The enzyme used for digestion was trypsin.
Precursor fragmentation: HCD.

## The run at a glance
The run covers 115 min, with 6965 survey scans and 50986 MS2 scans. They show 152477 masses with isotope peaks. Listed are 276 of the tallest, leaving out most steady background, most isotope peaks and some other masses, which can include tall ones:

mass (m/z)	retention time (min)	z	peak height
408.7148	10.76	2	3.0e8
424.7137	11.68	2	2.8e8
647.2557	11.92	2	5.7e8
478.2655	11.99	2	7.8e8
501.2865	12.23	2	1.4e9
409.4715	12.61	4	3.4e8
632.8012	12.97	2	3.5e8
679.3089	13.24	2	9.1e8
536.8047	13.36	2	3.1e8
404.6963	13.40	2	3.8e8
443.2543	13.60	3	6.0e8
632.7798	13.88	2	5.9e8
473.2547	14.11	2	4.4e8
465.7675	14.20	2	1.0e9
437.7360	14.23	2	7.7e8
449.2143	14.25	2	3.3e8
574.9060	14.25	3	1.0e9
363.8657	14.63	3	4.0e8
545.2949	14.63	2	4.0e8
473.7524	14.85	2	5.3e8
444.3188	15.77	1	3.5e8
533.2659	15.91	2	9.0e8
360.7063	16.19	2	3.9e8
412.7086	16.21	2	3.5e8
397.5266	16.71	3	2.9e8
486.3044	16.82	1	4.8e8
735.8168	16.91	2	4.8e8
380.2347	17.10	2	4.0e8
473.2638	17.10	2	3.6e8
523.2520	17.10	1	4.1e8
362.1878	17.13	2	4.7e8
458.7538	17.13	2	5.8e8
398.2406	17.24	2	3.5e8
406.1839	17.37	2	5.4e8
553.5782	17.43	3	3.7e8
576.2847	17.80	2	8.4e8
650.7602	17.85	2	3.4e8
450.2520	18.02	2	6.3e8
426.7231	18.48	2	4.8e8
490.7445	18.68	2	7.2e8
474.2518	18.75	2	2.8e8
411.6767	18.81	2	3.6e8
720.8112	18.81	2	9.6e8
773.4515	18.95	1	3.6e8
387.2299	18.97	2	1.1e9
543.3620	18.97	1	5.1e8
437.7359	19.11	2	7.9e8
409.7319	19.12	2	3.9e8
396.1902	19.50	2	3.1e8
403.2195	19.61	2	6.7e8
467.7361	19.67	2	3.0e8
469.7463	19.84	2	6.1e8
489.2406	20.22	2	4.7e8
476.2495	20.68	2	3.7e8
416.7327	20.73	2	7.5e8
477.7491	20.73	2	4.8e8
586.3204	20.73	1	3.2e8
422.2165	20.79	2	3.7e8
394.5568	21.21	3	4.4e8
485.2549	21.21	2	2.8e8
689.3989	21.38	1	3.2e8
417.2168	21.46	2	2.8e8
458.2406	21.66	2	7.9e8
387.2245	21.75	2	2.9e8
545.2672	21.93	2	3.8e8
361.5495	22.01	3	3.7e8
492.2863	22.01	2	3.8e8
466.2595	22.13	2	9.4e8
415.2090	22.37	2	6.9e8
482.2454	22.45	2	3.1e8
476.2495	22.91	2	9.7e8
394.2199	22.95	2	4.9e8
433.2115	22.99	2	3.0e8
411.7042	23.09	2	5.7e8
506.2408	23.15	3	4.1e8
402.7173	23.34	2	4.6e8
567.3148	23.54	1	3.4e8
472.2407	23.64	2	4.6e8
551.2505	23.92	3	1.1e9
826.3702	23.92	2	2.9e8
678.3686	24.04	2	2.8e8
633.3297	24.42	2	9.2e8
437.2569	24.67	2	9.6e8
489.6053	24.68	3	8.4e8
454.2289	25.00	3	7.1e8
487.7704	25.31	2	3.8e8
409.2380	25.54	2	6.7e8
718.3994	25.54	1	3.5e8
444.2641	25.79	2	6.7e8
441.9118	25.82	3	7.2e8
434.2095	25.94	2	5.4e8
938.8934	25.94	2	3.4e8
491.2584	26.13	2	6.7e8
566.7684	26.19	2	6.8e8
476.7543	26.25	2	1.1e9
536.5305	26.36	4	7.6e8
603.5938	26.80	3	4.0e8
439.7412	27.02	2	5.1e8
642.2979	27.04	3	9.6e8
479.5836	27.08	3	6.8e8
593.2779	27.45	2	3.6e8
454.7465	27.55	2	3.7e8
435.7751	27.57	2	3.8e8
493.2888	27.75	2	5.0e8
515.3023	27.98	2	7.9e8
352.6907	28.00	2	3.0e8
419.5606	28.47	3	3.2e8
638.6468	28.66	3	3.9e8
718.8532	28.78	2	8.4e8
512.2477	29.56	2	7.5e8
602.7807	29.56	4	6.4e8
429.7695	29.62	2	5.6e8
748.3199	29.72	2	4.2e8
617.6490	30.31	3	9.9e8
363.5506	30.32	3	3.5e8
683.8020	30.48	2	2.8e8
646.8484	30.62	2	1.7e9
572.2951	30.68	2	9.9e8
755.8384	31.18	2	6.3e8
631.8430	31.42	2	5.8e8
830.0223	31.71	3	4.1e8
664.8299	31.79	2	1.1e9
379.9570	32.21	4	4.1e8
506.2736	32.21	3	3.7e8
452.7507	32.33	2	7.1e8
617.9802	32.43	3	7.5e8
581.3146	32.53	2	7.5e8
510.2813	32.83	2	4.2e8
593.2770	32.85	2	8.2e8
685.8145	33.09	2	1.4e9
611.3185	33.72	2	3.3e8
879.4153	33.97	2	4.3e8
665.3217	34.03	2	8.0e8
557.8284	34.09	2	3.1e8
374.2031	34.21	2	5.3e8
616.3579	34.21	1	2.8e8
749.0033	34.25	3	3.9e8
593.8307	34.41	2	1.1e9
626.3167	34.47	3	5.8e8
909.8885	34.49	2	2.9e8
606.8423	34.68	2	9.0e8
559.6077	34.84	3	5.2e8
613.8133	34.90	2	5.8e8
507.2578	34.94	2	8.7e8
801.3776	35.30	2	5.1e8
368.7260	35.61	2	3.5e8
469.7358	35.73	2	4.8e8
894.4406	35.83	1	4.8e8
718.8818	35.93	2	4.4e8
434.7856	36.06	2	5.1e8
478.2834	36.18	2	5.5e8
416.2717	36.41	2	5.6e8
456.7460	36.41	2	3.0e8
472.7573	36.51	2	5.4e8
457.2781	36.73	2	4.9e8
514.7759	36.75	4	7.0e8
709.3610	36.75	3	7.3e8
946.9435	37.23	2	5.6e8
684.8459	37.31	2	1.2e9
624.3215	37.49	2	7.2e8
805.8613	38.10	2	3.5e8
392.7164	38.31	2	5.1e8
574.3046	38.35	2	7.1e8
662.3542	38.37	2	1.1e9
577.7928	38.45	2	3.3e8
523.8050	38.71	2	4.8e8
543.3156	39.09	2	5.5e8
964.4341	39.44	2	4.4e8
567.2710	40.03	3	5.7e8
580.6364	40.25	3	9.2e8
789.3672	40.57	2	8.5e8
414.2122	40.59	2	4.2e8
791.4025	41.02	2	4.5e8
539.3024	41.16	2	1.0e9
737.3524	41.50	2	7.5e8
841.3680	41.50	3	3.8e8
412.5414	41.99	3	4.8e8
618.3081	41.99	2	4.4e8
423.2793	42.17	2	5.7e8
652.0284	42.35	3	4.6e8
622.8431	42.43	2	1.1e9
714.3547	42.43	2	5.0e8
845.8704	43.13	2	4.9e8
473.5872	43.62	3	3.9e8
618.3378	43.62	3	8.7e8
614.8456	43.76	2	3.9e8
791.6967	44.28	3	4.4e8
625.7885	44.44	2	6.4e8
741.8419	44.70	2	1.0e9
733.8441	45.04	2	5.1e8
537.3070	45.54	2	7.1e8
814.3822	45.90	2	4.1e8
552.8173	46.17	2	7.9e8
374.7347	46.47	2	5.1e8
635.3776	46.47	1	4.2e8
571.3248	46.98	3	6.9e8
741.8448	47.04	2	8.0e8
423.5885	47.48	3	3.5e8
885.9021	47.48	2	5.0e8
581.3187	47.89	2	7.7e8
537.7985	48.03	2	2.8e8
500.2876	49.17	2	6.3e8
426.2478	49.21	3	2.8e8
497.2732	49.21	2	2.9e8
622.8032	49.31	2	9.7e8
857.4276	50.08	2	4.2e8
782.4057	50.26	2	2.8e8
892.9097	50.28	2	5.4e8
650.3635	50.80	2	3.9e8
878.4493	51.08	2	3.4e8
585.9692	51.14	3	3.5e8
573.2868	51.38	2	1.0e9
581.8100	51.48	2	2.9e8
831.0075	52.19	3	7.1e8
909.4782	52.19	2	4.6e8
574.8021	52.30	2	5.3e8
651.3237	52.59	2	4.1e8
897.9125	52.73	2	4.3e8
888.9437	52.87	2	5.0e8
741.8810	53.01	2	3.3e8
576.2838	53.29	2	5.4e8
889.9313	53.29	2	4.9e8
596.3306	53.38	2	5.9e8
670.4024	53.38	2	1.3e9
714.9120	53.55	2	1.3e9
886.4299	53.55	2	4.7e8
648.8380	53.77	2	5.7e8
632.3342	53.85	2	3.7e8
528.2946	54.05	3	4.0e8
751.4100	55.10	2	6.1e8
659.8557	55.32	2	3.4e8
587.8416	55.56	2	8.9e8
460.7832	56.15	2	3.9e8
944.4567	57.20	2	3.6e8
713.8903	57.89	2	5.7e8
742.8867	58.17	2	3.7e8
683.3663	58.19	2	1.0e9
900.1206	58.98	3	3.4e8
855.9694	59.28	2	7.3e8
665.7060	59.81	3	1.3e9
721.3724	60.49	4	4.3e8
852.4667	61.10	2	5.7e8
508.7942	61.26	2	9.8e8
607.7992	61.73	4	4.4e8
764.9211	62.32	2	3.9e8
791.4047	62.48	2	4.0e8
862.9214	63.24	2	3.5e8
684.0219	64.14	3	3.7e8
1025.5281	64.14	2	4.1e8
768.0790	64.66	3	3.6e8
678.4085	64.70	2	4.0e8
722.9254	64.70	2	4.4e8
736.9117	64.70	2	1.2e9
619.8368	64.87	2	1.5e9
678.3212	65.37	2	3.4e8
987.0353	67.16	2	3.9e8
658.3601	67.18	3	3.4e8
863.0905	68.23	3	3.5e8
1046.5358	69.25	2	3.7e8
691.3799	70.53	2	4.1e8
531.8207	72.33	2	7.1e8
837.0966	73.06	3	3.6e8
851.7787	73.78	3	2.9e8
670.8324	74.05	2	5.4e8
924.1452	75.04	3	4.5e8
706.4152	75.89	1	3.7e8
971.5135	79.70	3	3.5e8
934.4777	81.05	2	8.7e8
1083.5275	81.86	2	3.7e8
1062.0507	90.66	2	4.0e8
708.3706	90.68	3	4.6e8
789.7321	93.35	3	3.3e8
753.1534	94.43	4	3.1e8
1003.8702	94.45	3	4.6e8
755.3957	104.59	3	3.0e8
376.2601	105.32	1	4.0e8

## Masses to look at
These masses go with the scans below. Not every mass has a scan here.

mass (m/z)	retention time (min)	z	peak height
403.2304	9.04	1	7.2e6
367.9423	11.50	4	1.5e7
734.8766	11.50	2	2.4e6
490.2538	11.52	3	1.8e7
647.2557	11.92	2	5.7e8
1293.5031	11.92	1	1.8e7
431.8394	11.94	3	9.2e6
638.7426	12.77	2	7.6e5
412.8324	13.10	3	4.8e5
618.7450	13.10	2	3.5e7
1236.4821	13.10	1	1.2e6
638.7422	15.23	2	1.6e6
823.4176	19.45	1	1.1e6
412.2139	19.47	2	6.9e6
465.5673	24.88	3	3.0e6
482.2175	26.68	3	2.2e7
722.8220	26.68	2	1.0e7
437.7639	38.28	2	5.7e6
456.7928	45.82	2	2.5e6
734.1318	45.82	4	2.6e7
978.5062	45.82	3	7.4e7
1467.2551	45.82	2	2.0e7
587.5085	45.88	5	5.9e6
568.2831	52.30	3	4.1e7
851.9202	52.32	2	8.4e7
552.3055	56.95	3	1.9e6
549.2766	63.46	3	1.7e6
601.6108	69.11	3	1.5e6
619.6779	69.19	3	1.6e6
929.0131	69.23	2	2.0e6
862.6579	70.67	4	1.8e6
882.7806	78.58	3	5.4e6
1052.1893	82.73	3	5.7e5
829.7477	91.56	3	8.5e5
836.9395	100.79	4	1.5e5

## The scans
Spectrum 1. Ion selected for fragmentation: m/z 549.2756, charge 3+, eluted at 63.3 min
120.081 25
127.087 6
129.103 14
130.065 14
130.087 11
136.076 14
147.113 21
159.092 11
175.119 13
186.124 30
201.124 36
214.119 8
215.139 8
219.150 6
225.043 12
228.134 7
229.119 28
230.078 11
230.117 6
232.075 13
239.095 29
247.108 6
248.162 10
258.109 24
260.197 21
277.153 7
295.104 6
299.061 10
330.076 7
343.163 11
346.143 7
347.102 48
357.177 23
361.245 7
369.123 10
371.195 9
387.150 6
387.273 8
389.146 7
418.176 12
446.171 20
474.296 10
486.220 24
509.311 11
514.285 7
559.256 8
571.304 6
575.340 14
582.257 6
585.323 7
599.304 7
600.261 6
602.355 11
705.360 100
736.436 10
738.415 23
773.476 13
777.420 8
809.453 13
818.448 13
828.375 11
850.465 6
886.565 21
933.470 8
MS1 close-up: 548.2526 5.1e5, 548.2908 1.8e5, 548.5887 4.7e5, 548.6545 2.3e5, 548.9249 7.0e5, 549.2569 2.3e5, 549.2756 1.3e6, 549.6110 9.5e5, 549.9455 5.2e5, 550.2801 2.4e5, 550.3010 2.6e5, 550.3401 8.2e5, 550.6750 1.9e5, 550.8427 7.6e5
Ions assigned: 147.113 is y1 +K; 260.197 is y2 +L; 474.296 is y4 +DV; 602.355 is y5 +Q; 705.360 is y6 +C; 818.448 is y7 +I; 933.470 is y8 +D; 229.119 is b2 +VE; 357.177 is b3 +Q; 486.220 is b4 +E; 599.304 is b5 +L; 828.375 is b7 +ND; 129.103 is y1-H2O; 130.087 is y1-NH3; 585.323 is y5-NH3; 201.124 is a2; 343.163 is internal LND; 347.102 is internal CQD; 371.195 is internal QEL; 387.150 is internal EQE; 446.171 is internal NDIC
Shortlist: {"VEQELNDICQDVLK": 0.99}

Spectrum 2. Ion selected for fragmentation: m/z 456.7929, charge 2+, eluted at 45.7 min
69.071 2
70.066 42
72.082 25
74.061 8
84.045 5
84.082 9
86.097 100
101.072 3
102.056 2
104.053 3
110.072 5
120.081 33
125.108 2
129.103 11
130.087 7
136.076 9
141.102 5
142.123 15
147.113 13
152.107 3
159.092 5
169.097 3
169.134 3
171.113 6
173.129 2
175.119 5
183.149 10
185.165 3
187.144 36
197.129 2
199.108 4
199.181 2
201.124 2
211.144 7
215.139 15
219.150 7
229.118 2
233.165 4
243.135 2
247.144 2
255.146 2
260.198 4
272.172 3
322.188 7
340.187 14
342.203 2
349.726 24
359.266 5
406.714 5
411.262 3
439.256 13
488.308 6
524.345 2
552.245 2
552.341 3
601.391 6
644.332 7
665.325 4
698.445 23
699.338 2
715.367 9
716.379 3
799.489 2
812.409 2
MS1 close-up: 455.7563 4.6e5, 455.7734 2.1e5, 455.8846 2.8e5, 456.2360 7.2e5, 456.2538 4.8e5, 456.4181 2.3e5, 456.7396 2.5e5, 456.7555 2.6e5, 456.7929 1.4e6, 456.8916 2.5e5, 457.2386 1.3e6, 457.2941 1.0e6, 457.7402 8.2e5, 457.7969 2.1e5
Ions assigned: 147.113 is y1 +K; 260.198 is y2 +L; 359.266 is y3 +V; 488.308 is y4 +E; 601.391 is y5 +L; 698.445 is y6 +P; 349.726 is y6^2+; 799.489 is y7 +T; 215.139 is b2 +IT; 129.103 is y1-H2O; 130.087 is y1-NH3; 197.129 is b2-H2O; 187.144 is a2; 171.113 is internal TP-CO; 183.149 is internal PL-CO; 199.108 is internal TP; 201.124 is internal EV-CO; 211.144 is internal PL; 229.118 is internal EV; 243.135 is internal LE; 340.187 is internal PLE; 342.203 is internal LEV; 439.256 is internal PLEV; 552.341 is internal PLEVL; 70.066 is P immonium; 72.082 is V immonium; 74.061 is T immonium; 84.045 is E-H2O immonium; 84.082 is K-NH3 immonium; 86.097 is L/I immonium; 102.056 is E immonium
Shortlist: {"ITPLEVLK": 0.99}

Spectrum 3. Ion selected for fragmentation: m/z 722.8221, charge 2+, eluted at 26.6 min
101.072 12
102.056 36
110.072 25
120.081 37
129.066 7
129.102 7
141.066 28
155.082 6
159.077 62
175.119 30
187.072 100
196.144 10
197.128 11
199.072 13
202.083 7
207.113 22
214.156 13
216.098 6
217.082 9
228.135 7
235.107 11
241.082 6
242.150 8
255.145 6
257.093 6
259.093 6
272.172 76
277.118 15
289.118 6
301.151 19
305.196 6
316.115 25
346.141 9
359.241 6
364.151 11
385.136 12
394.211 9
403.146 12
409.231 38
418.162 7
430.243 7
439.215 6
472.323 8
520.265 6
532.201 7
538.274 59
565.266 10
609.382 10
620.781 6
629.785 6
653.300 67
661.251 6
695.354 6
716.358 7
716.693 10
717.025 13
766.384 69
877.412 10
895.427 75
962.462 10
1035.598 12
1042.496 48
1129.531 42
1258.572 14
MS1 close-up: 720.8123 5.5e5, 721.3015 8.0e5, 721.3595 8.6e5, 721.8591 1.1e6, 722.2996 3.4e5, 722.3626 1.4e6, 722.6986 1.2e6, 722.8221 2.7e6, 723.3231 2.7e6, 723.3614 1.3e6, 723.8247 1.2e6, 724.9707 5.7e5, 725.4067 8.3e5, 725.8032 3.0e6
Ions assigned: 175.119 is y1 +R; 272.172 is y2 +P; 409.231 is y3 +H; 538.274 is y4 +E; 653.300 is y5 +D; 766.384 is y6 +I; 895.427 is y7 +E; 1042.496 is y8 +F; 1129.531 is y9 +S; 565.266 is y9^2+; 1258.572 is y10 +E; 629.785 is y10^2+; 187.072 is b2 +GE; 316.115 is b3 +E; 403.146 is b4 +S; 255.145 is y2-NH3; 520.265 is y4-H2O; 877.412 is y7-H2O; 439.215 is y7-H2O^2+; 620.781 is y10-H2O^2+; 385.136 is b4-H2O; 532.201 is b5-H2O; 661.251 is b6-H2O; 159.077 is a2; 199.072 is internal ES-H2O; 207.113 is internal SF-CO; 217.082 is internal ES; 235.107 is internal SF; 241.082 is internal EE-H2O; 259.093 is internal EE; 277.118 is internal FE; 346.141 is internal ESF-H2O; 364.151 is internal ESF; 102.056 is E immonium; 110.072 is H immonium; 120.081 is F immonium
Shortlist: {"GEESFEIDEHPR": 0.99}

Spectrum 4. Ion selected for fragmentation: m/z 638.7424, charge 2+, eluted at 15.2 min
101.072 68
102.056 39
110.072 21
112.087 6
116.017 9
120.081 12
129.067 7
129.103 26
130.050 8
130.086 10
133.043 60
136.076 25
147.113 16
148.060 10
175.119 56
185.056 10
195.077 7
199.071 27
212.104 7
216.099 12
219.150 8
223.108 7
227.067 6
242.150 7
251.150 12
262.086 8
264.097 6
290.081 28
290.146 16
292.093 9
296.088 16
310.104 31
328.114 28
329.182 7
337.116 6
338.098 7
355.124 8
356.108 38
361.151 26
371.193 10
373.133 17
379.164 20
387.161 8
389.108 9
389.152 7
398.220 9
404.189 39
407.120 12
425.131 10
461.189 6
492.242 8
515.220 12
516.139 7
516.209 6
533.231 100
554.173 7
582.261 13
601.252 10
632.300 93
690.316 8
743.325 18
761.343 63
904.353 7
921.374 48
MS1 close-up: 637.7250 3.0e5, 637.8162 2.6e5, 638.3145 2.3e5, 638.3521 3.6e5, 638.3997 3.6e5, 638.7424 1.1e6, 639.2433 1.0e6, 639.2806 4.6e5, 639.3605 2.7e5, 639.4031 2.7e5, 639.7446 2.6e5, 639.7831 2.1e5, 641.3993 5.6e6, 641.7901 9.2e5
Ions assigned: 175.119 is y1 +R; 290.146 is y2 +D; 404.189 is y3 +N; 533.231 is y4 +E; 632.300 is y5 +V; 761.343 is y6 +E; 921.374 is y7 +C[Carbamidomethyl]; 461.189 is y7^2+; 227.067 is b2 +N[Ammonia-loss]E; 356.108 is b3 +E; 516.139 is b4 +C[Carbamidomethyl]; 387.161 is y3-NH3; 515.220 is y4-H2O; 516.209 is y4-NH3; 904.353 is y7-NH3; 338.098 is b3-H2O; 199.071 is a2; 328.114 is a3; 262.086 is internal EC[Carbamidomethyl]-CO; 290.081 is internal EC[Carbamidomethyl]; 389.152 is internal C[Carbamidomethyl]EV; 102.056 is E immonium; 112.087 is R-NH3 immonium; 133.043 is C(cam) immonium
Shortlist: {"N[Ammonia-loss]EEC[Carbamidomethyl]EVENDR": 0.70}

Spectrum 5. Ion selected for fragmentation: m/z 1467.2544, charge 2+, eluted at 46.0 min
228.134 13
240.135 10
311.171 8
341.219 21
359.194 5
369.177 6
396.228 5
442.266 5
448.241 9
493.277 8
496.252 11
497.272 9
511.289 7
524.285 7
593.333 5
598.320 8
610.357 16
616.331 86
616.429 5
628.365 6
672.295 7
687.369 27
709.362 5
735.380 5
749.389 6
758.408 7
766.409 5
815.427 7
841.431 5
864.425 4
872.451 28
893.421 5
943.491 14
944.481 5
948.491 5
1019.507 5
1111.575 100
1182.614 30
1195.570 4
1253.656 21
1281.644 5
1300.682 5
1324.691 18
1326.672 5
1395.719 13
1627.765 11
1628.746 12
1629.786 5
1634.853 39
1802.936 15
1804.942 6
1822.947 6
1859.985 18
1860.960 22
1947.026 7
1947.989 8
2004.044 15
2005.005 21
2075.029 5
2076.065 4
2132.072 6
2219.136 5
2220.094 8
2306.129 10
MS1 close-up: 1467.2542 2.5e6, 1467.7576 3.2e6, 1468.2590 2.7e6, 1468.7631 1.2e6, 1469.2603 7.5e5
Ions assigned: 448.241 is y4; 616.331 is y6 +PA; 687.369 is y7 +A; 758.408 is y8 +A; 815.427 is y9 +G; 872.451 is y10 +G; 943.491 is y11 +A; 1111.575 is y13 +PA; 1182.614 is y14 +A; 1253.656 is y15 +A; 1324.691 is y16 +A; 1395.719 is y17 +A; 1634.853 is y20 +PAA; 1802.936 is y22 +PA; 1859.985 is y23 +G; 1947.026 is y24 +S; 2004.044 is y25 +G; 2075.029 is y26 +A; 2132.072 is y27 +G; 2219.136 is y28 +S; 2306.129 is y29 +S; 228.134 is b2 +NL; 341.219 is b3 +I; 442.266 is b4 +T; 628.365 is b6 +SV; 1822.947 is b22; 359.194 is y3-H2O; 598.320 is y6-H2O; 511.289 is b5-H2O; 610.357 is b6-H2O; 841.431 is b9-H2O; 1281.644 is b15-H2O; 1804.942 is b22-H2O; 240.135 is internal APA; 311.171 is internal APAA; 369.177 is internal PAAE
Shortlist: {"NLITSVSSGAGSGPAPAAAAAAPAAGGAAPAAETK": 0.99}

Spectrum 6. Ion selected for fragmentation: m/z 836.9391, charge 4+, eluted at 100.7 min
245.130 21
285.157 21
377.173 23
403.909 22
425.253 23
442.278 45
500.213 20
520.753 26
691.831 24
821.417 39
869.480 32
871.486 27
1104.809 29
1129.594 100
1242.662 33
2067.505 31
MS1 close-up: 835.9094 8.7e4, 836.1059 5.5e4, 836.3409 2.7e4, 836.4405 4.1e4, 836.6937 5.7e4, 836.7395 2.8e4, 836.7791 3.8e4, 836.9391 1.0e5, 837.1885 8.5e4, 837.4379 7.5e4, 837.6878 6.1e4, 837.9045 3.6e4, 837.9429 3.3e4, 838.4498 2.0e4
Ions assigned: 442.278 is y4; 869.480 is y8; 1129.594 is y10 +PY; 245.130 is b2 +ML; 425.253 is y4-NH3; 500.213 is internal PMVDG
Shortlist: {"MLVMSDVQEPFVPMVDGLLLPYNEALPGLR selected as M+1": 0.60}

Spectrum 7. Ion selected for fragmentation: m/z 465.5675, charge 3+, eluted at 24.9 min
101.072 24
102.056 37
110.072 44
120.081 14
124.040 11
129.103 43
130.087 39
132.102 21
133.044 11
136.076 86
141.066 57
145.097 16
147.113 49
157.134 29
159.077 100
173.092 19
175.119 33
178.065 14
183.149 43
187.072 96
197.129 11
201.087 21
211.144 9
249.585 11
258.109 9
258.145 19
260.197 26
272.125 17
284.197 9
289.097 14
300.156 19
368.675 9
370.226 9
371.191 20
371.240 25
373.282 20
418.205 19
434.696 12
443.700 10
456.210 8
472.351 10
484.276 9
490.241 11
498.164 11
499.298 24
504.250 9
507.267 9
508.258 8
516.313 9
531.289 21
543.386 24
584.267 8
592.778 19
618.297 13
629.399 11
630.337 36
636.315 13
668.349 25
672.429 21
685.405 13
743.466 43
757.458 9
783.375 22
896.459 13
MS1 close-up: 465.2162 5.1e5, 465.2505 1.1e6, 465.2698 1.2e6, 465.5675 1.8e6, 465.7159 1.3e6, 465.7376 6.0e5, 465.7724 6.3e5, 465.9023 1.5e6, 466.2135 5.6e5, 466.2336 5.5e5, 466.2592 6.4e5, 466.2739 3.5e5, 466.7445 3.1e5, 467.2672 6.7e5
Ions assigned: 175.119 is y1 +R; 418.205 is y3 +NE; 531.289 is y4 +I; 668.349 is y5 +H; 783.375 is y6 +D; 896.459 is y7 +I; 592.778 is y9^2+ +C[Carbamidomethyl]Q; 211.144 is b2 +PL; 504.250 is y8-NH3^2+; 584.267 is y9-NH3^2+; 183.149 is a2; 101.072 is Q immonium; 102.056 is E immonium; 110.072 is H immonium; 133.044 is C(cam) immonium
Shortlist: {"PLC[Carbamidomethyl]QIDHINER": 0.99}

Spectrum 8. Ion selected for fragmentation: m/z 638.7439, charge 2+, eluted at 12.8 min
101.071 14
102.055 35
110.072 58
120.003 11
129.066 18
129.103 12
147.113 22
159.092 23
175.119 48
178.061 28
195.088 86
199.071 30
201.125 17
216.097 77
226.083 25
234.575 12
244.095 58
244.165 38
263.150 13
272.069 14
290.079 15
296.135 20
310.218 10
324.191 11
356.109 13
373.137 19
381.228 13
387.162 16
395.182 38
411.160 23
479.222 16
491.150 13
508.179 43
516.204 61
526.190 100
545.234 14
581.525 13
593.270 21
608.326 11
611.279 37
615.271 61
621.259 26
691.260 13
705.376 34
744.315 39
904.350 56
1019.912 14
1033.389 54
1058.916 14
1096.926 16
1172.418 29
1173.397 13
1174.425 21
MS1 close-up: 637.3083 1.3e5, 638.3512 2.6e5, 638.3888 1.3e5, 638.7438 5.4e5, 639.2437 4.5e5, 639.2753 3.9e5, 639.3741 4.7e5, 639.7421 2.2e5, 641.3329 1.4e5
Ions assigned: 175.119 is y1 +R; 387.162 is y3 +N[Ammonia-loss]D; 516.204 is y4 +E; 615.271 is y5 +V; 744.315 is y6 +E; 904.350 is y7 +C[Carbamidomethyl]; 1033.389 is y8 +E; 244.095 is b2 +NE; 373.137 is b3 +E; 226.083 is b2-H2O; 356.109 is b3-NH3; 216.097 is a2; 102.055 is E immonium
Shortlist: {"NEEC[Carbamidomethyl]EVEN[Ammonia-loss]DR": 0.75}

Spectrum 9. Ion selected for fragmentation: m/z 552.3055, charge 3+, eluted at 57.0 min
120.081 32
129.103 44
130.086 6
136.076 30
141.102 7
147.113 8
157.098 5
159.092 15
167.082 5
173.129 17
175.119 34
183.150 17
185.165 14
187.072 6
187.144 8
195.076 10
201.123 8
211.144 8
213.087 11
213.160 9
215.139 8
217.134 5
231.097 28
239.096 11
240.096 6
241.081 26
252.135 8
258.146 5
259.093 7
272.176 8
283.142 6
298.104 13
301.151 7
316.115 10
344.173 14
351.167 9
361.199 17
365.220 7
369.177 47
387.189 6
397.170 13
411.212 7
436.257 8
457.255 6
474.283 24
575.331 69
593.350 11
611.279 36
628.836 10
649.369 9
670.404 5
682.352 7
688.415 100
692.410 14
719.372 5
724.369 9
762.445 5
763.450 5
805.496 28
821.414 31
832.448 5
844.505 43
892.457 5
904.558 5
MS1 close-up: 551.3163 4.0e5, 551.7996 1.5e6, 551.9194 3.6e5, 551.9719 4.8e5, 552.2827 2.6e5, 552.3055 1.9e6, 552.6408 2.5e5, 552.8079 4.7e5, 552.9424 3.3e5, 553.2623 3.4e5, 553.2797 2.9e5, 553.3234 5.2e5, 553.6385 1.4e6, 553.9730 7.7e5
Ions assigned: 175.119 is y1 +R; 611.279 is y5; 724.369 is y6 +I; 821.414 is y7 +P; 411.212 is y7^2+; 892.457 is y8 +A; 628.836 is y12^2+; 213.160 is b2 +VL; 649.369 is b7; 762.445 is b8 +L; 185.165 is a2; 252.135 is internal PPG; 283.142 is internal NAP; 365.220 is internal PPGL; 436.257 is internal PPGLA; 120.081 is F immonium; 763.450 is b8 13C
Shortlist: {"VLNAPPGLAPISFSDR selected as M+1": 0.99}

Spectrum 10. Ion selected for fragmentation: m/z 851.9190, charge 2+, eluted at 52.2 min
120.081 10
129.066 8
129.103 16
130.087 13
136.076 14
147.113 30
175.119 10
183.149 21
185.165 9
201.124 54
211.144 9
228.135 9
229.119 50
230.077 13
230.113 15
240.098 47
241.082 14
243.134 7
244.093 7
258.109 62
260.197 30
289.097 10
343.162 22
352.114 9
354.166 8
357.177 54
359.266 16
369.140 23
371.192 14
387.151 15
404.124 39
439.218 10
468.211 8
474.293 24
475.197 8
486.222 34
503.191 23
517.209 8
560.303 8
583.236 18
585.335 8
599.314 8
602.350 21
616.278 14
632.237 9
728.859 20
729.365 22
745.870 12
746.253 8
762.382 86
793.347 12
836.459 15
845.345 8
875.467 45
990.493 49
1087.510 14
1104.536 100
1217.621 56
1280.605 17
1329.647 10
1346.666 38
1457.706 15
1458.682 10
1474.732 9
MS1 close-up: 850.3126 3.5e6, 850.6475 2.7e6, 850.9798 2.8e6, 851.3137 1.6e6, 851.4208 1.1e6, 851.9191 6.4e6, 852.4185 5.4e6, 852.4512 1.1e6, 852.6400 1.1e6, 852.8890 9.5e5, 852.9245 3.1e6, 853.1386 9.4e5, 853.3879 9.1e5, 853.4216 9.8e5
Relative to scan 1, this peptide measures about 57.02 Da heavier. The peaks in common include scan 1's b2, b3, b4, y1, y2, y4 and y5. Shifted by that mass: that scan's y6 to 762.382, y7 to 875.467, y8 to 990.493.
Ions assigned: 147.113 is y1 +K; 260.197 is y2 +L; 359.266 is y3 +V; 474.293 is y4 +D; 602.350 is y5 +Q; 762.382 is y6 +C[Carbamidomethyl]; 875.467 is y7 +I; 990.493 is y8 +D; 1104.536 is y9 +N; 1217.621 is y10 +L; 1346.666 is y11 +E; 1474.732 is y12 +Q; 229.119 is b2 +VE; 357.177 is b3 +Q; 486.222 is b4 +E; 129.103 is y1-H2O; 130.087 is y1-NH3; 1087.510 is y9-NH3; 1329.647 is y11-NH3; 1457.706 is y12-NH3; 728.859 is y12-H2O^2+; 468.211 is b4-H2O; 201.124 is a2; 228.135 is internal LN; 230.077 is internal ND; 230.113 is internal EQ-CO; 240.098 is internal EQ-H2O; 243.134 is internal EL; 244.093 is internal QD; 258.109 is internal EQ; 289.097 is internal C[Carbamidomethyl]Q; 343.162 is internal LND; 369.140 is internal EQE-H2O; 371.192 is internal QEL; 387.151 is internal EQE; 404.124 is internal C[Carbamidomethyl]QD; 503.191 is internal NDIC[Carbamidomethyl]; 517.209 is internal DIC[Carbamidomethyl]Q; 729.365 is y12-H2O^2+ 13C
Shortlist: {"VEQELNDIC[Carbamidomethyl]QDVLK": 0.99}

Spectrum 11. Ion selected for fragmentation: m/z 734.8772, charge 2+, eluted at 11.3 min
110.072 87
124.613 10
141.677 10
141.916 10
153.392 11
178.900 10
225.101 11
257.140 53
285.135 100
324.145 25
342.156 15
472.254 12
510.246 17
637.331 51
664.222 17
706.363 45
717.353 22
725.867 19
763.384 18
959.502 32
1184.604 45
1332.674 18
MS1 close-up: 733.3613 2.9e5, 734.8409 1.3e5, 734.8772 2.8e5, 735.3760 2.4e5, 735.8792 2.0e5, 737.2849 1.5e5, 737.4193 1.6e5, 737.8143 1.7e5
Ions assigned: 472.254 is y4; 706.363 is y6 +PH; 959.502 is y9 +PGV; 1184.604 is y12 +GPA; 285.135 is b2 +HF; 342.156 is b3 +G; 510.246 is b5 +PA; 763.384 is b8 +PGV; 324.145 is b3-H2O; 257.140 is a2; 725.867 is precursor-H2O^2+; 110.072 is H immonium
Shortlist: {"HFGPAPGVPHSHTK": 0.90}

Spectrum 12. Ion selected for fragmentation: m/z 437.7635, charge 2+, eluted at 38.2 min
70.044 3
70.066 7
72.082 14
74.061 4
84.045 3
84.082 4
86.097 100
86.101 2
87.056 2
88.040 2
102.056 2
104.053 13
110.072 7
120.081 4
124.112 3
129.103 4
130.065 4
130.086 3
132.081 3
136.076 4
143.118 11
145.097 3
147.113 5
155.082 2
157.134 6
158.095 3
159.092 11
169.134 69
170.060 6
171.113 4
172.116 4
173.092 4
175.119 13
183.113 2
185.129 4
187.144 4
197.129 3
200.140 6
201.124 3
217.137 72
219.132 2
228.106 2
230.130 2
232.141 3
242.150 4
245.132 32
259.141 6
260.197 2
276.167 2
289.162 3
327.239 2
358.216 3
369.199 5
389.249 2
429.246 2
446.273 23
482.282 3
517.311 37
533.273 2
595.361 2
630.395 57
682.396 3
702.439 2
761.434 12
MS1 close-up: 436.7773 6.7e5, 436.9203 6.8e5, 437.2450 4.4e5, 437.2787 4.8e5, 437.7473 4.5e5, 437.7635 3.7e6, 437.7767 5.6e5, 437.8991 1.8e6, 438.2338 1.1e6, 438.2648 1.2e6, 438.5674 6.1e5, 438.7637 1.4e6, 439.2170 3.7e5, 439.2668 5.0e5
Ions assigned: 175.119 is y1 +R; 276.167 is y2 +T; 389.249 is y3 +I; 446.273 is y4 +G; 517.311 is y5 +A; 630.395 is y6 +L; 761.434 is y7 +M; 245.132 is b2 +LM; 358.216 is b3 +L; 158.095 is y1-NH3; 259.141 is y2-NH3; 682.396 is b7-H2O; 217.137 is a2; 143.118 is internal GI-CO; 157.134 is internal LA-CO; 171.113 is internal GI; 185.129 is internal LA; 242.150 is internal LAG; 74.061 is T immonium; 86.097 is L/I immonium; 104.053 is M immonium
Shortlist: {"LMLAGITR": 0.99}

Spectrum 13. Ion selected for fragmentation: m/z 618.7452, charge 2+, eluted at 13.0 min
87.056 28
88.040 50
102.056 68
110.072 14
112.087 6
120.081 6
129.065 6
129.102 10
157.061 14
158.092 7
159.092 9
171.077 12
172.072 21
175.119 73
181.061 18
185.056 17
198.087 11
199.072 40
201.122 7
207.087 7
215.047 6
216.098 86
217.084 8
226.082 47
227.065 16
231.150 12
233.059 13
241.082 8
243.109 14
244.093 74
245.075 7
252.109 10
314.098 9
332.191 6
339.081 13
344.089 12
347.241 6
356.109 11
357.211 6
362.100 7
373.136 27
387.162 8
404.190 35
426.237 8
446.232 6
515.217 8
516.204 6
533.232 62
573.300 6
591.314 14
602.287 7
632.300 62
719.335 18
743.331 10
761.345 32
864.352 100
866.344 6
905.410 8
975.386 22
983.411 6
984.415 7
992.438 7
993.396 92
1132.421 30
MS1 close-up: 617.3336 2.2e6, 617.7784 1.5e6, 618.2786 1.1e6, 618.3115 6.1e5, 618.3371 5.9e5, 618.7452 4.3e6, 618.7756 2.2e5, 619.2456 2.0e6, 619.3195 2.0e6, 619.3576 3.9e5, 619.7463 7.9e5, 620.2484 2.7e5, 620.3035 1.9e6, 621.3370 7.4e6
Ions assigned: 175.119 is y1 +R; 404.190 is y3 +ND; 533.232 is y4 +E; 632.300 is y5 +V; 761.345 is y6 +E; 864.352 is y7 +C; 993.396 is y8 +E; 244.093 is b2 +NE; 373.136 is b3 +E; 158.092 is y1-NH3; 387.162 is y3-NH3; 515.217 is y4-H2O; 516.204 is y4-NH3; 743.331 is y6-H2O; 975.386 is y8-H2O; 226.082 is b2-H2O; 227.065 is b2-NH3; 356.109 is b3-NH3; 87.056 is a1; 216.098 is a2; 215.047 is internal EC-H2O; 233.059 is internal EC; 344.089 is internal EEC-H2O; 362.100 is internal EEC; 88.040 is D immonium; 102.056 is E immonium; 112.087 is R-NH3 immonium
Shortlist: {"NEECEVENDR": 0.99}

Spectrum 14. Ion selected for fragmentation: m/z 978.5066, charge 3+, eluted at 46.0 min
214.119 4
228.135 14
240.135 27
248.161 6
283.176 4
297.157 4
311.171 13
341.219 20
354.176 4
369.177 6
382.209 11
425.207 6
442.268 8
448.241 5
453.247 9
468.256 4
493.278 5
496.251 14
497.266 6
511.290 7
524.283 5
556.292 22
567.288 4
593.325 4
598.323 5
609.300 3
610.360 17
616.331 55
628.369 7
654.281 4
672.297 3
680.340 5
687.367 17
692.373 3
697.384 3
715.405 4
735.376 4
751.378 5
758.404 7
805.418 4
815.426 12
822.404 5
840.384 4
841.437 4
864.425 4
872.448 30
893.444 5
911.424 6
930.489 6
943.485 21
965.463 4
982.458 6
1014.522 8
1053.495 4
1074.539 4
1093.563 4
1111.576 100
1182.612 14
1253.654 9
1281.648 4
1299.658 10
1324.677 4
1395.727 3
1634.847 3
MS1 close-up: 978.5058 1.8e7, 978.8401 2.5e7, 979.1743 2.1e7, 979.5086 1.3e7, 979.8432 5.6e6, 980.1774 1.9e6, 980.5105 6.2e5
The same neutral mass as scan 5, at another charge and at about the same time. Recurring here: scan 5's y10, y11, y13, y14, y15, y16, y17 and y20.
Ions assigned: 248.161 is y2 +TK; 448.241 is y4 +AE; 616.331 is y6 +PA; 687.367 is y7 +A; 758.404 is y8 +A; 815.426 is y9 +G; 872.448 is y10 +G; 943.485 is y11 +A; 1014.522 is y12 +A; 1111.576 is y13 +P; 556.292 is y13^2+; 1182.612 is y14 +A; 1253.654 is y15 +A; 1324.677 is y16 +A; 1395.727 is y17 +A; 1634.847 is y20 +PAA; 228.135 is b2 +NL; 341.219 is b3 +I; 442.268 is b4 +T; 628.369 is b6 +SV; 715.405 is b7 +S; 930.489 is b10 +SGA; 1074.539 is b12 +GS; 1299.658 is b15 +GPA; 598.323 is y6-H2O; 1093.563 is y13-H2O; 511.290 is b5-H2O; 610.360 is b6-H2O; 697.384 is b7-H2O; 841.437 is b9-H2O; 1281.648 is b15-H2O; 214.119 is internal AAA; 240.135 is internal APA; 297.157 is internal PAAG; 311.171 is internal APAA; 354.176 is internal PAAGG; 369.177 is internal PAAE; 382.209 is internal PAAAA; 453.247 is internal PAAAAA
Shortlist: {"NLITSVSSGAGSGPAPAAAAAAPAAGGAAPAAETK": 0.99}

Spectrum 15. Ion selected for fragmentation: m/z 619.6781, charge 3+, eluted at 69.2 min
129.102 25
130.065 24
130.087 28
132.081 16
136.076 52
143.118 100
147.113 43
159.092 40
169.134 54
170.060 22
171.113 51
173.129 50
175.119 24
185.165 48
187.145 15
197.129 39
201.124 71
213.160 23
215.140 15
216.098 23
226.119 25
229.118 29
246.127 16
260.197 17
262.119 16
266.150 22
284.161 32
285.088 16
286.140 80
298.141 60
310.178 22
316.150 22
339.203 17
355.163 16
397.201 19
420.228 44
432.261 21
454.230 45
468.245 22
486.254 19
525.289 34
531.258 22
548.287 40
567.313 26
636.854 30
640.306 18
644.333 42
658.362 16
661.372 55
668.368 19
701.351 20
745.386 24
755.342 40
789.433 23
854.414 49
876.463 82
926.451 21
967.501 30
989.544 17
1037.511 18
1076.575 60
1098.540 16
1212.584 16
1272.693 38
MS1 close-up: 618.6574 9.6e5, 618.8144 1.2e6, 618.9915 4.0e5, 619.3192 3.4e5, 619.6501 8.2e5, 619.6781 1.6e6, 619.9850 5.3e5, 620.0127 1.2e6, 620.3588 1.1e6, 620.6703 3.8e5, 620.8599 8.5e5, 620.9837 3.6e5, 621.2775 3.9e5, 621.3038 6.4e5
Ions assigned: 147.113 is y1 +K; 260.197 is y2 +L; 420.228 is y3 +C[Carbamidomethyl]; 548.287 is y4 +Q; 661.372 is y5 +L; 789.433 is y6 +Q; 876.463 is y7 +S; 989.544 is y8 +L; 1076.575 is y9 +S; 1272.693 is y11 +PV; 636.854 is y11^2+; 171.113 is b2 +AV; 286.140 is b3 +D; 486.254 is b5 +LS; 129.102 is y1-H2O; 130.087 is y1-NH3; 531.258 is y4-NH3; 468.245 is b5-H2O; 567.313 is b6-H2O; 143.118 is a2; 169.134 is internal VP-CO; 173.129 is internal LS-CO; 197.129 is internal VP; 201.124 is internal LS; 216.098 is internal SQ; 229.118 is internal DL; 266.150 is internal SVP-H2O; 284.161 is internal SVP; 298.141 is internal DLS-H2O; 316.150 is internal DLS
Shortlist: {"AVDLSVPVSLSQLQC[Carbamidomethyl]LK": 0.99}

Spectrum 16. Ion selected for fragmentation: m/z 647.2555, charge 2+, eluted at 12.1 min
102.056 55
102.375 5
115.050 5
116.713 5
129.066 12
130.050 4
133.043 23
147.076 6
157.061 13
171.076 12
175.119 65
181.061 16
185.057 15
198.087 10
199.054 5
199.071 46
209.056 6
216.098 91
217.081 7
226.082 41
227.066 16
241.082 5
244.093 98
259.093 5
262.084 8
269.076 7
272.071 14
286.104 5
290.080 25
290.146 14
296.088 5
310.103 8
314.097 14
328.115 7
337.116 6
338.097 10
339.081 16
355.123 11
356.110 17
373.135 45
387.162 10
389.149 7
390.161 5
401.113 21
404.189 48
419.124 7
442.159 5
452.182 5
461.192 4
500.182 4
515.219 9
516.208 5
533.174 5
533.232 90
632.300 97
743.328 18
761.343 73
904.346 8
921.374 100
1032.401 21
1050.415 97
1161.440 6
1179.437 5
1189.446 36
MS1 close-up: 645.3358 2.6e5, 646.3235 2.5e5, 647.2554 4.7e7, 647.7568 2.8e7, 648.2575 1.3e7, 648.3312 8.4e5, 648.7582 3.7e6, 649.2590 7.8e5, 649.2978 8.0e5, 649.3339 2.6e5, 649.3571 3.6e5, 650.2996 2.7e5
Against scan 13, this peptide measures about 57.02 Da heavier. Shared peaks include scan 13's b2, b3, y1, y3, y4, y5 and y6. Shifted by that mass: that scan's y7 to 921.374, y8 to 1050.415.
Ions assigned: 175.119 is y1 +R; 290.146 is y2 +D; 404.189 is y3 +N; 533.232 is y4 +E; 632.300 is y5 +V; 761.343 is y6 +E; 921.374 is y7 +C[Carbamidomethyl]; 461.192 is y7^2+; 1050.415 is y8 +E; 244.093 is b2 +NE; 373.135 is b3 +E; 387.162 is y3-NH3; 515.219 is y4-H2O; 516.208 is y4-NH3; 743.328 is y6-H2O; 904.346 is y7-NH3; 452.182 is y7-H2O^2+; 1032.401 is y8-H2O; 1161.440 is y9-H2O; 226.082 is b2-H2O; 227.066 is b2-NH3; 355.123 is b3-H2O; 356.110 is b3-NH3; 216.098 is a2; 241.082 is internal EE-H2O; 259.093 is internal EE; 262.084 is internal EC[Carbamidomethyl]-CO; 272.071 is internal EC[Carbamidomethyl]-H2O; 290.080 is internal EC[Carbamidomethyl]; 389.149 is internal C[Carbamidomethyl]EV; 401.113 is internal EEC[Carbamidomethyl]-H2O; 419.124 is internal EEC[Carbamidomethyl]; 102.056 is E immonium; 133.043 is C(cam) immonium
Shortlist: {"NEEC[Carbamidomethyl]EVENDR": 0.99}

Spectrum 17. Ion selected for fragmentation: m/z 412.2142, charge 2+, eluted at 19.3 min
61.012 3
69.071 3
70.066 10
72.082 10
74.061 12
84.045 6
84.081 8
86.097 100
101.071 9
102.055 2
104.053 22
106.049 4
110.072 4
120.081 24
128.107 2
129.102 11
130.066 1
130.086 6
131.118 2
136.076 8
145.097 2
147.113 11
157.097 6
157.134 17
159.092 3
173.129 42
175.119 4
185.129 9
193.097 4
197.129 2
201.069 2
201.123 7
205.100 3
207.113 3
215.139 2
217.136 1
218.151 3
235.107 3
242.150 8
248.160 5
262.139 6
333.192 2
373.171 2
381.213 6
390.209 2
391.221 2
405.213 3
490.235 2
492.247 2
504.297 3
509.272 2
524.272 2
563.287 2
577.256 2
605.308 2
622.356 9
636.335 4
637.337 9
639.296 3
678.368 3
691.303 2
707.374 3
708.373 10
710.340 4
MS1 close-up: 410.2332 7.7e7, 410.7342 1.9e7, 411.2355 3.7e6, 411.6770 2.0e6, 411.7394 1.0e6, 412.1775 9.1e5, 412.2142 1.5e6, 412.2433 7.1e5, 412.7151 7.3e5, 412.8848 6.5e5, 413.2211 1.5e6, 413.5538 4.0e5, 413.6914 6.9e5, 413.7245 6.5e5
Ions assigned: 147.113 is y1 +K; 248.160 is y2 +T; 524.272 is y4 +FE; 639.296 is y5 +D; 710.340 is y6 +A; 185.129 is b2 +LA; 129.102 is y1-H2O; 130.086 is y1-NH3; 157.134 is a2; 74.061 is T immonium; 84.045 is E-H2O immonium; 84.081 is K-NH3 immonium; 86.097 is L/I immonium; 102.055 is E immonium; 120.081 is F immonium
Shortlist: {"LADFETK": 0.98}

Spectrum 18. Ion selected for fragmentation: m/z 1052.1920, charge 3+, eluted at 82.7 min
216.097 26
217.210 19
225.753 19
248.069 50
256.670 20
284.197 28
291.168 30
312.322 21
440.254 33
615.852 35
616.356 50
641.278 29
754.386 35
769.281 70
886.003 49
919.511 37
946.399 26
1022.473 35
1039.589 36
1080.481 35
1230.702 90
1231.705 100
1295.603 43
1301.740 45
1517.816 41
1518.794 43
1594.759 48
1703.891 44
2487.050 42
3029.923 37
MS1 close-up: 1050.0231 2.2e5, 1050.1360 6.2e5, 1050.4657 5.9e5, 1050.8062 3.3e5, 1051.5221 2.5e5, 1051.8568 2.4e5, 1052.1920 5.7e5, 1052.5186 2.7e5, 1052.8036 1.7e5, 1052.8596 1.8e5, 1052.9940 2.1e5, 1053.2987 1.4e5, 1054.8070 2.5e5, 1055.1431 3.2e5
Ions assigned: 291.168 is y3 +GSK; 919.511 is y9; 1230.702 is y12 +PTL; 615.852 is y12^2+; 1301.740 is y13 +A; 1517.816 is y15 +SE; 1703.891 is y16 +W; 248.069 is b2 +SC[Carbamidomethyl]; 769.281 is b7; 1080.481 is b10 +LPT; 440.254 is internal PTIQ; 616.356 is y12^2+ 13C; 1231.705 is y12 13C
Shortlist: {"SC[Carbamidomethyl]YDSGVLPTIQQWSEAPTLTETIALGSK selected as M+2": 0.90}

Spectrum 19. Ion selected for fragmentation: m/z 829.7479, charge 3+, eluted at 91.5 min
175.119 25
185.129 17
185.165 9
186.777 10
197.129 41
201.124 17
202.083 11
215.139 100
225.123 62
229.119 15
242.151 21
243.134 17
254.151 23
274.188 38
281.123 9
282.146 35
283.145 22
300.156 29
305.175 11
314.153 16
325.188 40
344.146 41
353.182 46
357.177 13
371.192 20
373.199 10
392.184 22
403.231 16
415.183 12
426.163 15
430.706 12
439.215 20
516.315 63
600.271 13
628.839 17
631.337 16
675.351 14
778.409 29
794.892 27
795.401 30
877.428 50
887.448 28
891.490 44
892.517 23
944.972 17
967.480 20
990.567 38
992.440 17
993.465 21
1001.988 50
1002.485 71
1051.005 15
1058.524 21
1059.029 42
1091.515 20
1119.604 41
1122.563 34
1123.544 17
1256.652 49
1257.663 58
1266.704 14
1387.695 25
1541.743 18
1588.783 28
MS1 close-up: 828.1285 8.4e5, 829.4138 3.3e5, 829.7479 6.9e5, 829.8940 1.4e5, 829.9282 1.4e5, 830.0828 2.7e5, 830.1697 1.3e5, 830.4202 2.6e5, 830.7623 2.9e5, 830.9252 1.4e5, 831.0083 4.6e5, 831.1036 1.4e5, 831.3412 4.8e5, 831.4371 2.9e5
Ions assigned: 175.119 is y1 +R; 274.188 is y2 +V; 403.231 is y3 +E; 516.315 is y4 +I; 631.337 is y5 +D; 778.409 is y6 +F; 891.490 is y7 +L; 990.567 is y8 +V; 1119.604 is y9 +E; 1256.652 is y10 +H; 628.839 is y10^2+; 1387.695 is y11 +M; 1588.783 is y13 +SN; 794.892 is y13^2+; 1001.988 is y17^2+; 1058.524 is y18^2+ +I; 1122.563 is y20^2+ +GA; 243.134 is b2 +EL; 300.156 is b3 +G; 371.192 is b4 +A; 993.465 is y17-NH3^2+; 225.123 is b2-H2O; 282.146 is b3-H2O; 353.182 is b4-H2O; 967.480 is b10-H2O; 215.139 is a2; 185.129 is internal AI; 201.124 is internal ID-CO; 202.083 is internal SN; 229.119 is internal ID; 242.151 is internal LGA; 344.146 is internal IDD; 357.177 is internal GAID; 415.183 is internal AIDD; 1002.485 is y17^2+ 13C; 1059.029 is y18^2+ 13C; 1257.663 is y10 13C
Shortlist: {"ELGAIDDIASNMHEVLFDIEVR selected as M+1": 0.99}

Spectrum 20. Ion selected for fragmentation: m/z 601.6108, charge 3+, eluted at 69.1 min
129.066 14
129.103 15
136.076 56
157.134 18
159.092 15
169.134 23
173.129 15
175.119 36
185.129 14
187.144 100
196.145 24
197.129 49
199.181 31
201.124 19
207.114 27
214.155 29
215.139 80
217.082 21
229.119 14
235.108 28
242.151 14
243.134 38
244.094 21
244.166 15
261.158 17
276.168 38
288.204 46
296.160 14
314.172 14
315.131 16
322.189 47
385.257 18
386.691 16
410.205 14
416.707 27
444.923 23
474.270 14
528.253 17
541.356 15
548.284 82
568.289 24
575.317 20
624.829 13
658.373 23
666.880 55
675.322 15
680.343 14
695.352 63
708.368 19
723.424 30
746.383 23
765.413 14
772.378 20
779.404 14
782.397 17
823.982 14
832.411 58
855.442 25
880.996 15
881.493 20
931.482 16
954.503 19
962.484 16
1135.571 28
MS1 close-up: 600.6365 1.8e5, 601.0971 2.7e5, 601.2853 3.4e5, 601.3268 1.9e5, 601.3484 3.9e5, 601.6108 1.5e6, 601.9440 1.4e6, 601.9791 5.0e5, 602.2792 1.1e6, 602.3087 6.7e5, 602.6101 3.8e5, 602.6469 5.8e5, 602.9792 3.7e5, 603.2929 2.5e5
Ions assigned: 175.119 is y1 +R; 276.168 is y2 +T; 528.253 is y4 +HD; 675.322 is y5 +F; 772.378 is y6 +P; 386.691 is y6^2+; 159.092 is W immonium
Shortlist: {"SAFMHWAAEPFHDTR": 0.60}

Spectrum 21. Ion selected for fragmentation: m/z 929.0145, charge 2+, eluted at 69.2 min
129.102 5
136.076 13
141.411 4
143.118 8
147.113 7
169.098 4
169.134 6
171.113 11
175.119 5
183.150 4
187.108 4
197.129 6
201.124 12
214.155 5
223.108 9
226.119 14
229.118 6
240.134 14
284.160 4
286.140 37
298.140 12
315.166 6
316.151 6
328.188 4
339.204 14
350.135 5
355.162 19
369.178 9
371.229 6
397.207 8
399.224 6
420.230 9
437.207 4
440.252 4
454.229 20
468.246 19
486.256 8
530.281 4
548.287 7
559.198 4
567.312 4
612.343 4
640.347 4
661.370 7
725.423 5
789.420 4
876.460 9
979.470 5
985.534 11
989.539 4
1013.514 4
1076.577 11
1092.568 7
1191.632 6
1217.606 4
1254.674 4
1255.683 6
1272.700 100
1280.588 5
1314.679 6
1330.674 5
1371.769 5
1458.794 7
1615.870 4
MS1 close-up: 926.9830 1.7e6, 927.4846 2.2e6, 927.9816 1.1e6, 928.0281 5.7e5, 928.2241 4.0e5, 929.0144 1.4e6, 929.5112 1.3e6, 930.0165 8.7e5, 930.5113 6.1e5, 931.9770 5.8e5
The same neutral mass as scan 15, in a different charge state and at about the same time. Recurring here: that scan's y1, y3, y4, y5, y7, y8, y9 and y11.
Ions assigned: 147.113 is y1 +K; 420.230 is y3 +C[Carbamidomethyl]L; 548.287 is y4 +Q; 661.370 is y5 +L; 876.460 is y7 +SQ; 989.539 is y8 +L; 1076.577 is y9 +S; 1272.700 is y11 +PV; 1371.769 is y12 +V; 1458.794 is y13 +S; 171.113 is b2 +AV; 286.140 is b3 +D; 399.224 is b4 +L; 486.256 is b5 +S; 129.102 is y1-H2O; 530.281 is y9-NH3^2+; 1255.683 is y11-NH3; 468.246 is b5-H2O; 567.312 is b6-H2O; 143.118 is a2; 371.229 is a4; 169.098 is internal SV-H2O; 169.134 is internal VP-CO; 187.108 is internal SV; 197.129 is internal VP; 201.124 is internal LS; 229.118 is internal DL; 284.160 is internal SVP; 298.140 is internal DLS-H2O; 316.151 is internal DLS; 328.188 is internal VDL
Shortlist: {"AVDLSVPVSLSQLQC[Carbamidomethyl]LK": 0.99}

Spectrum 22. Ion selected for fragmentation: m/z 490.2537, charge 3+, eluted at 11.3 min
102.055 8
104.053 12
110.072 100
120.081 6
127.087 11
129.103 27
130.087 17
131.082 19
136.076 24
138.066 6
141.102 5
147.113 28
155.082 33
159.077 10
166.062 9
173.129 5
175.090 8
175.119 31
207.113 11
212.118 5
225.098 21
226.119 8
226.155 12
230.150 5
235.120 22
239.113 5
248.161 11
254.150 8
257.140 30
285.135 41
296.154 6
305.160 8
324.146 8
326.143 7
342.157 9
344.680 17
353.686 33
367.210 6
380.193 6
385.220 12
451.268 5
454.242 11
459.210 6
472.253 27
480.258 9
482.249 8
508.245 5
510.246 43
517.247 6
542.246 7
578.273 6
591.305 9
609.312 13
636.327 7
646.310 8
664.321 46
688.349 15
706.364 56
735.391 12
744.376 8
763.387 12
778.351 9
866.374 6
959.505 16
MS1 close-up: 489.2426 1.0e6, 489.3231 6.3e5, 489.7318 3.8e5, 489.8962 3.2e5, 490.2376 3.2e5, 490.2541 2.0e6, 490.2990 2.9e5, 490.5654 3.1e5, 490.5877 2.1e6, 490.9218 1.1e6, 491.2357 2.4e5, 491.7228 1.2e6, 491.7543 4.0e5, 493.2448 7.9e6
Same neutral mass as scan 11, in a different charge state and at about the same time. Recurring here: that scan's b2, b3, b5, b8, y4, y6 and y9.
Ions assigned: 147.113 is y1 +K; 248.161 is y2 +T; 385.220 is y3 +H; 472.253 is y4 +S; 609.312 is y5 +H; 305.160 is y5^2+; 706.364 is y6 +P; 353.686 is y6^2+; 959.505 is y9 +PGV; 480.258 is y9^2+; 285.135 is b2 +HF; 342.157 is b3 +G; 510.246 is b5 +PA; 664.321 is b7 +PG; 763.387 is b8 +V; 129.103 is y1-H2O; 130.087 is y1-NH3; 230.150 is y2-H2O; 367.210 is y3-H2O; 454.242 is y4-H2O; 591.305 is y5-H2O; 296.154 is y5-H2O^2+; 688.349 is y6-H2O; 344.680 is y6-H2O^2+; 324.146 is b3-H2O; 646.310 is b7-H2O; 257.140 is a2; 482.249 is a5; 636.327 is a7; 735.391 is a8; 127.087 is internal GP-CO; 155.082 is internal GP; 225.098 is internal HS; 226.119 is internal GPA; 235.120 is internal PH; 239.113 is internal HT; 254.150 is internal PGV; 459.210 is internal PHSH; 110.072 is H immonium; 120.081 is F immonium
Shortlist: {"HFGPAPGVPHSHTK": 0.99}

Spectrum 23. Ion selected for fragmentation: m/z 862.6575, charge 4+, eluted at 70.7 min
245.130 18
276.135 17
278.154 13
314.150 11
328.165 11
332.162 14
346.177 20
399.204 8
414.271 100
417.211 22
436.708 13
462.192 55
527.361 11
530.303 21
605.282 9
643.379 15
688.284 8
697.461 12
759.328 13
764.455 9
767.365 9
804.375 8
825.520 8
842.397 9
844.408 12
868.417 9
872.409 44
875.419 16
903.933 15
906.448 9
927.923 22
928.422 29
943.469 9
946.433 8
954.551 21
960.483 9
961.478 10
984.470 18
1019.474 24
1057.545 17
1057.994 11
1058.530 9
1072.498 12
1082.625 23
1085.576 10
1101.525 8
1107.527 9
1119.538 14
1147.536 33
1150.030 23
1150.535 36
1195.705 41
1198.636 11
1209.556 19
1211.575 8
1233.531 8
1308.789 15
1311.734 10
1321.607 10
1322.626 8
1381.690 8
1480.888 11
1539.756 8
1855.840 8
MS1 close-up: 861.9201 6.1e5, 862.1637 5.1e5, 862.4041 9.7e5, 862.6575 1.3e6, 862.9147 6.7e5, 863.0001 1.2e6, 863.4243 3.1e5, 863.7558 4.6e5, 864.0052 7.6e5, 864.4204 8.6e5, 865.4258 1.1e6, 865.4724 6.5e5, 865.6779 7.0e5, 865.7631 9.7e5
Ions assigned: 278.154 is y2 +MK; 842.397 is y7; 943.469 is y8 +T; 1072.498 is y9 +E; 1209.556 is y10 +H; 605.282 is y10^2+; 1322.626 is y11 +I; 927.923 is y17^2+; 984.470 is y18^2+ +L; 1057.994 is y19^2+ +F; 1101.525 is y20^2+ +S; 1150.030 is y21^2+ +P; 928.422 is y17^2+ 13C; 1150.535 is y21^2+ 13C
Shortlist: {"FRC[Carbamidomethyl]PEALFQPSFLGMESAGIHETSYNSIMK": 0.90}

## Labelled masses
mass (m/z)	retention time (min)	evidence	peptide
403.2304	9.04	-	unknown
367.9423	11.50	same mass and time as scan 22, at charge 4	HFGPAPGVPHSHTK
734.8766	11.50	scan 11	HFGPAPGVPHSHTK
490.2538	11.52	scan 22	HFGPAPGVPHSHTK
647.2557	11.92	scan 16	NEEC[Carbamidomethyl]EVENDR
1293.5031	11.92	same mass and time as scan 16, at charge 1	NEEC[Carbamidomethyl]EVENDR
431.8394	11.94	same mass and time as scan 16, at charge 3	NEEC[Carbamidomethyl]EVENDR
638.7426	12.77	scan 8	NEEC[Carbamidomethyl]EVEN[Ammonia-loss]DR (uncertain)
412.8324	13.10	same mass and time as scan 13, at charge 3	NEECEVENDR
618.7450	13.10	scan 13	NEECEVENDR
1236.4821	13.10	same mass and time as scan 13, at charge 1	NEECEVENDR
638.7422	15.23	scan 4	N[Ammonia-loss]EEC[Carbamidomethyl]EVENDR (uncertain)
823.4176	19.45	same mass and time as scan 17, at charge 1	LADFETK
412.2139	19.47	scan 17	LADFETK
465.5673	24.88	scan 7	PLC[Carbamidomethyl]QIDHINER
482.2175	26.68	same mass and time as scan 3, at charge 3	GEESFEIDEHPR
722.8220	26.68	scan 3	GEESFEIDEHPR
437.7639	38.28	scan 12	LMLAGITR
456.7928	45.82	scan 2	ITPLEVLK
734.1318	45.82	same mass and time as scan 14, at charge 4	NLITSVSSGAGSGPAPAAAAAAPAAGGAAPAAETK
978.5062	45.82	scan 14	NLITSVSSGAGSGPAPAAAAAAPAAGGAAPAAETK
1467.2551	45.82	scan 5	NLITSVSSGAGSGPAPAAAAAAPAAGGAAPAAETK
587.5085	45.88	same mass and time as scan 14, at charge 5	NLITSVSSGAGSGPAPAAAAAAPAAGGAAPAAETK
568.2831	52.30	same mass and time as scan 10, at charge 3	VEQELNDIC[Carbamidomethyl]QDVLK
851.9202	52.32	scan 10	VEQELNDIC[Carbamidomethyl]QDVLK
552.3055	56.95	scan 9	VLNAPPGLAPISFSDR selected as M+1
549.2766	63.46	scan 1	VEQELNDICQDVLK
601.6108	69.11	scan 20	SAFMHWAAEPFHDTR (uncertain)
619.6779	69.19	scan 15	AVDLSVPVSLSQLQC[Carbamidomethyl]LK
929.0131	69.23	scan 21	AVDLSVPVSLSQLQC[Carbamidomethyl]LK
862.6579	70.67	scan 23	FRC[Carbamidomethyl]PEALFQPSFLGMESAGIHETSYNSIMK
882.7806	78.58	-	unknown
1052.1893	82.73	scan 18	SC[Carbamidomethyl]YDSGVLPTIQQWSEAPTLTETIALGSK selected as M+2
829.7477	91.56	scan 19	ELGAIDDIASNMHEVLFDIEVR selected as M+1
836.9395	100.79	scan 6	MLVMSDVQEPFVPMVDGLLLPYNEALPGLR selected as M+1 (uncertain)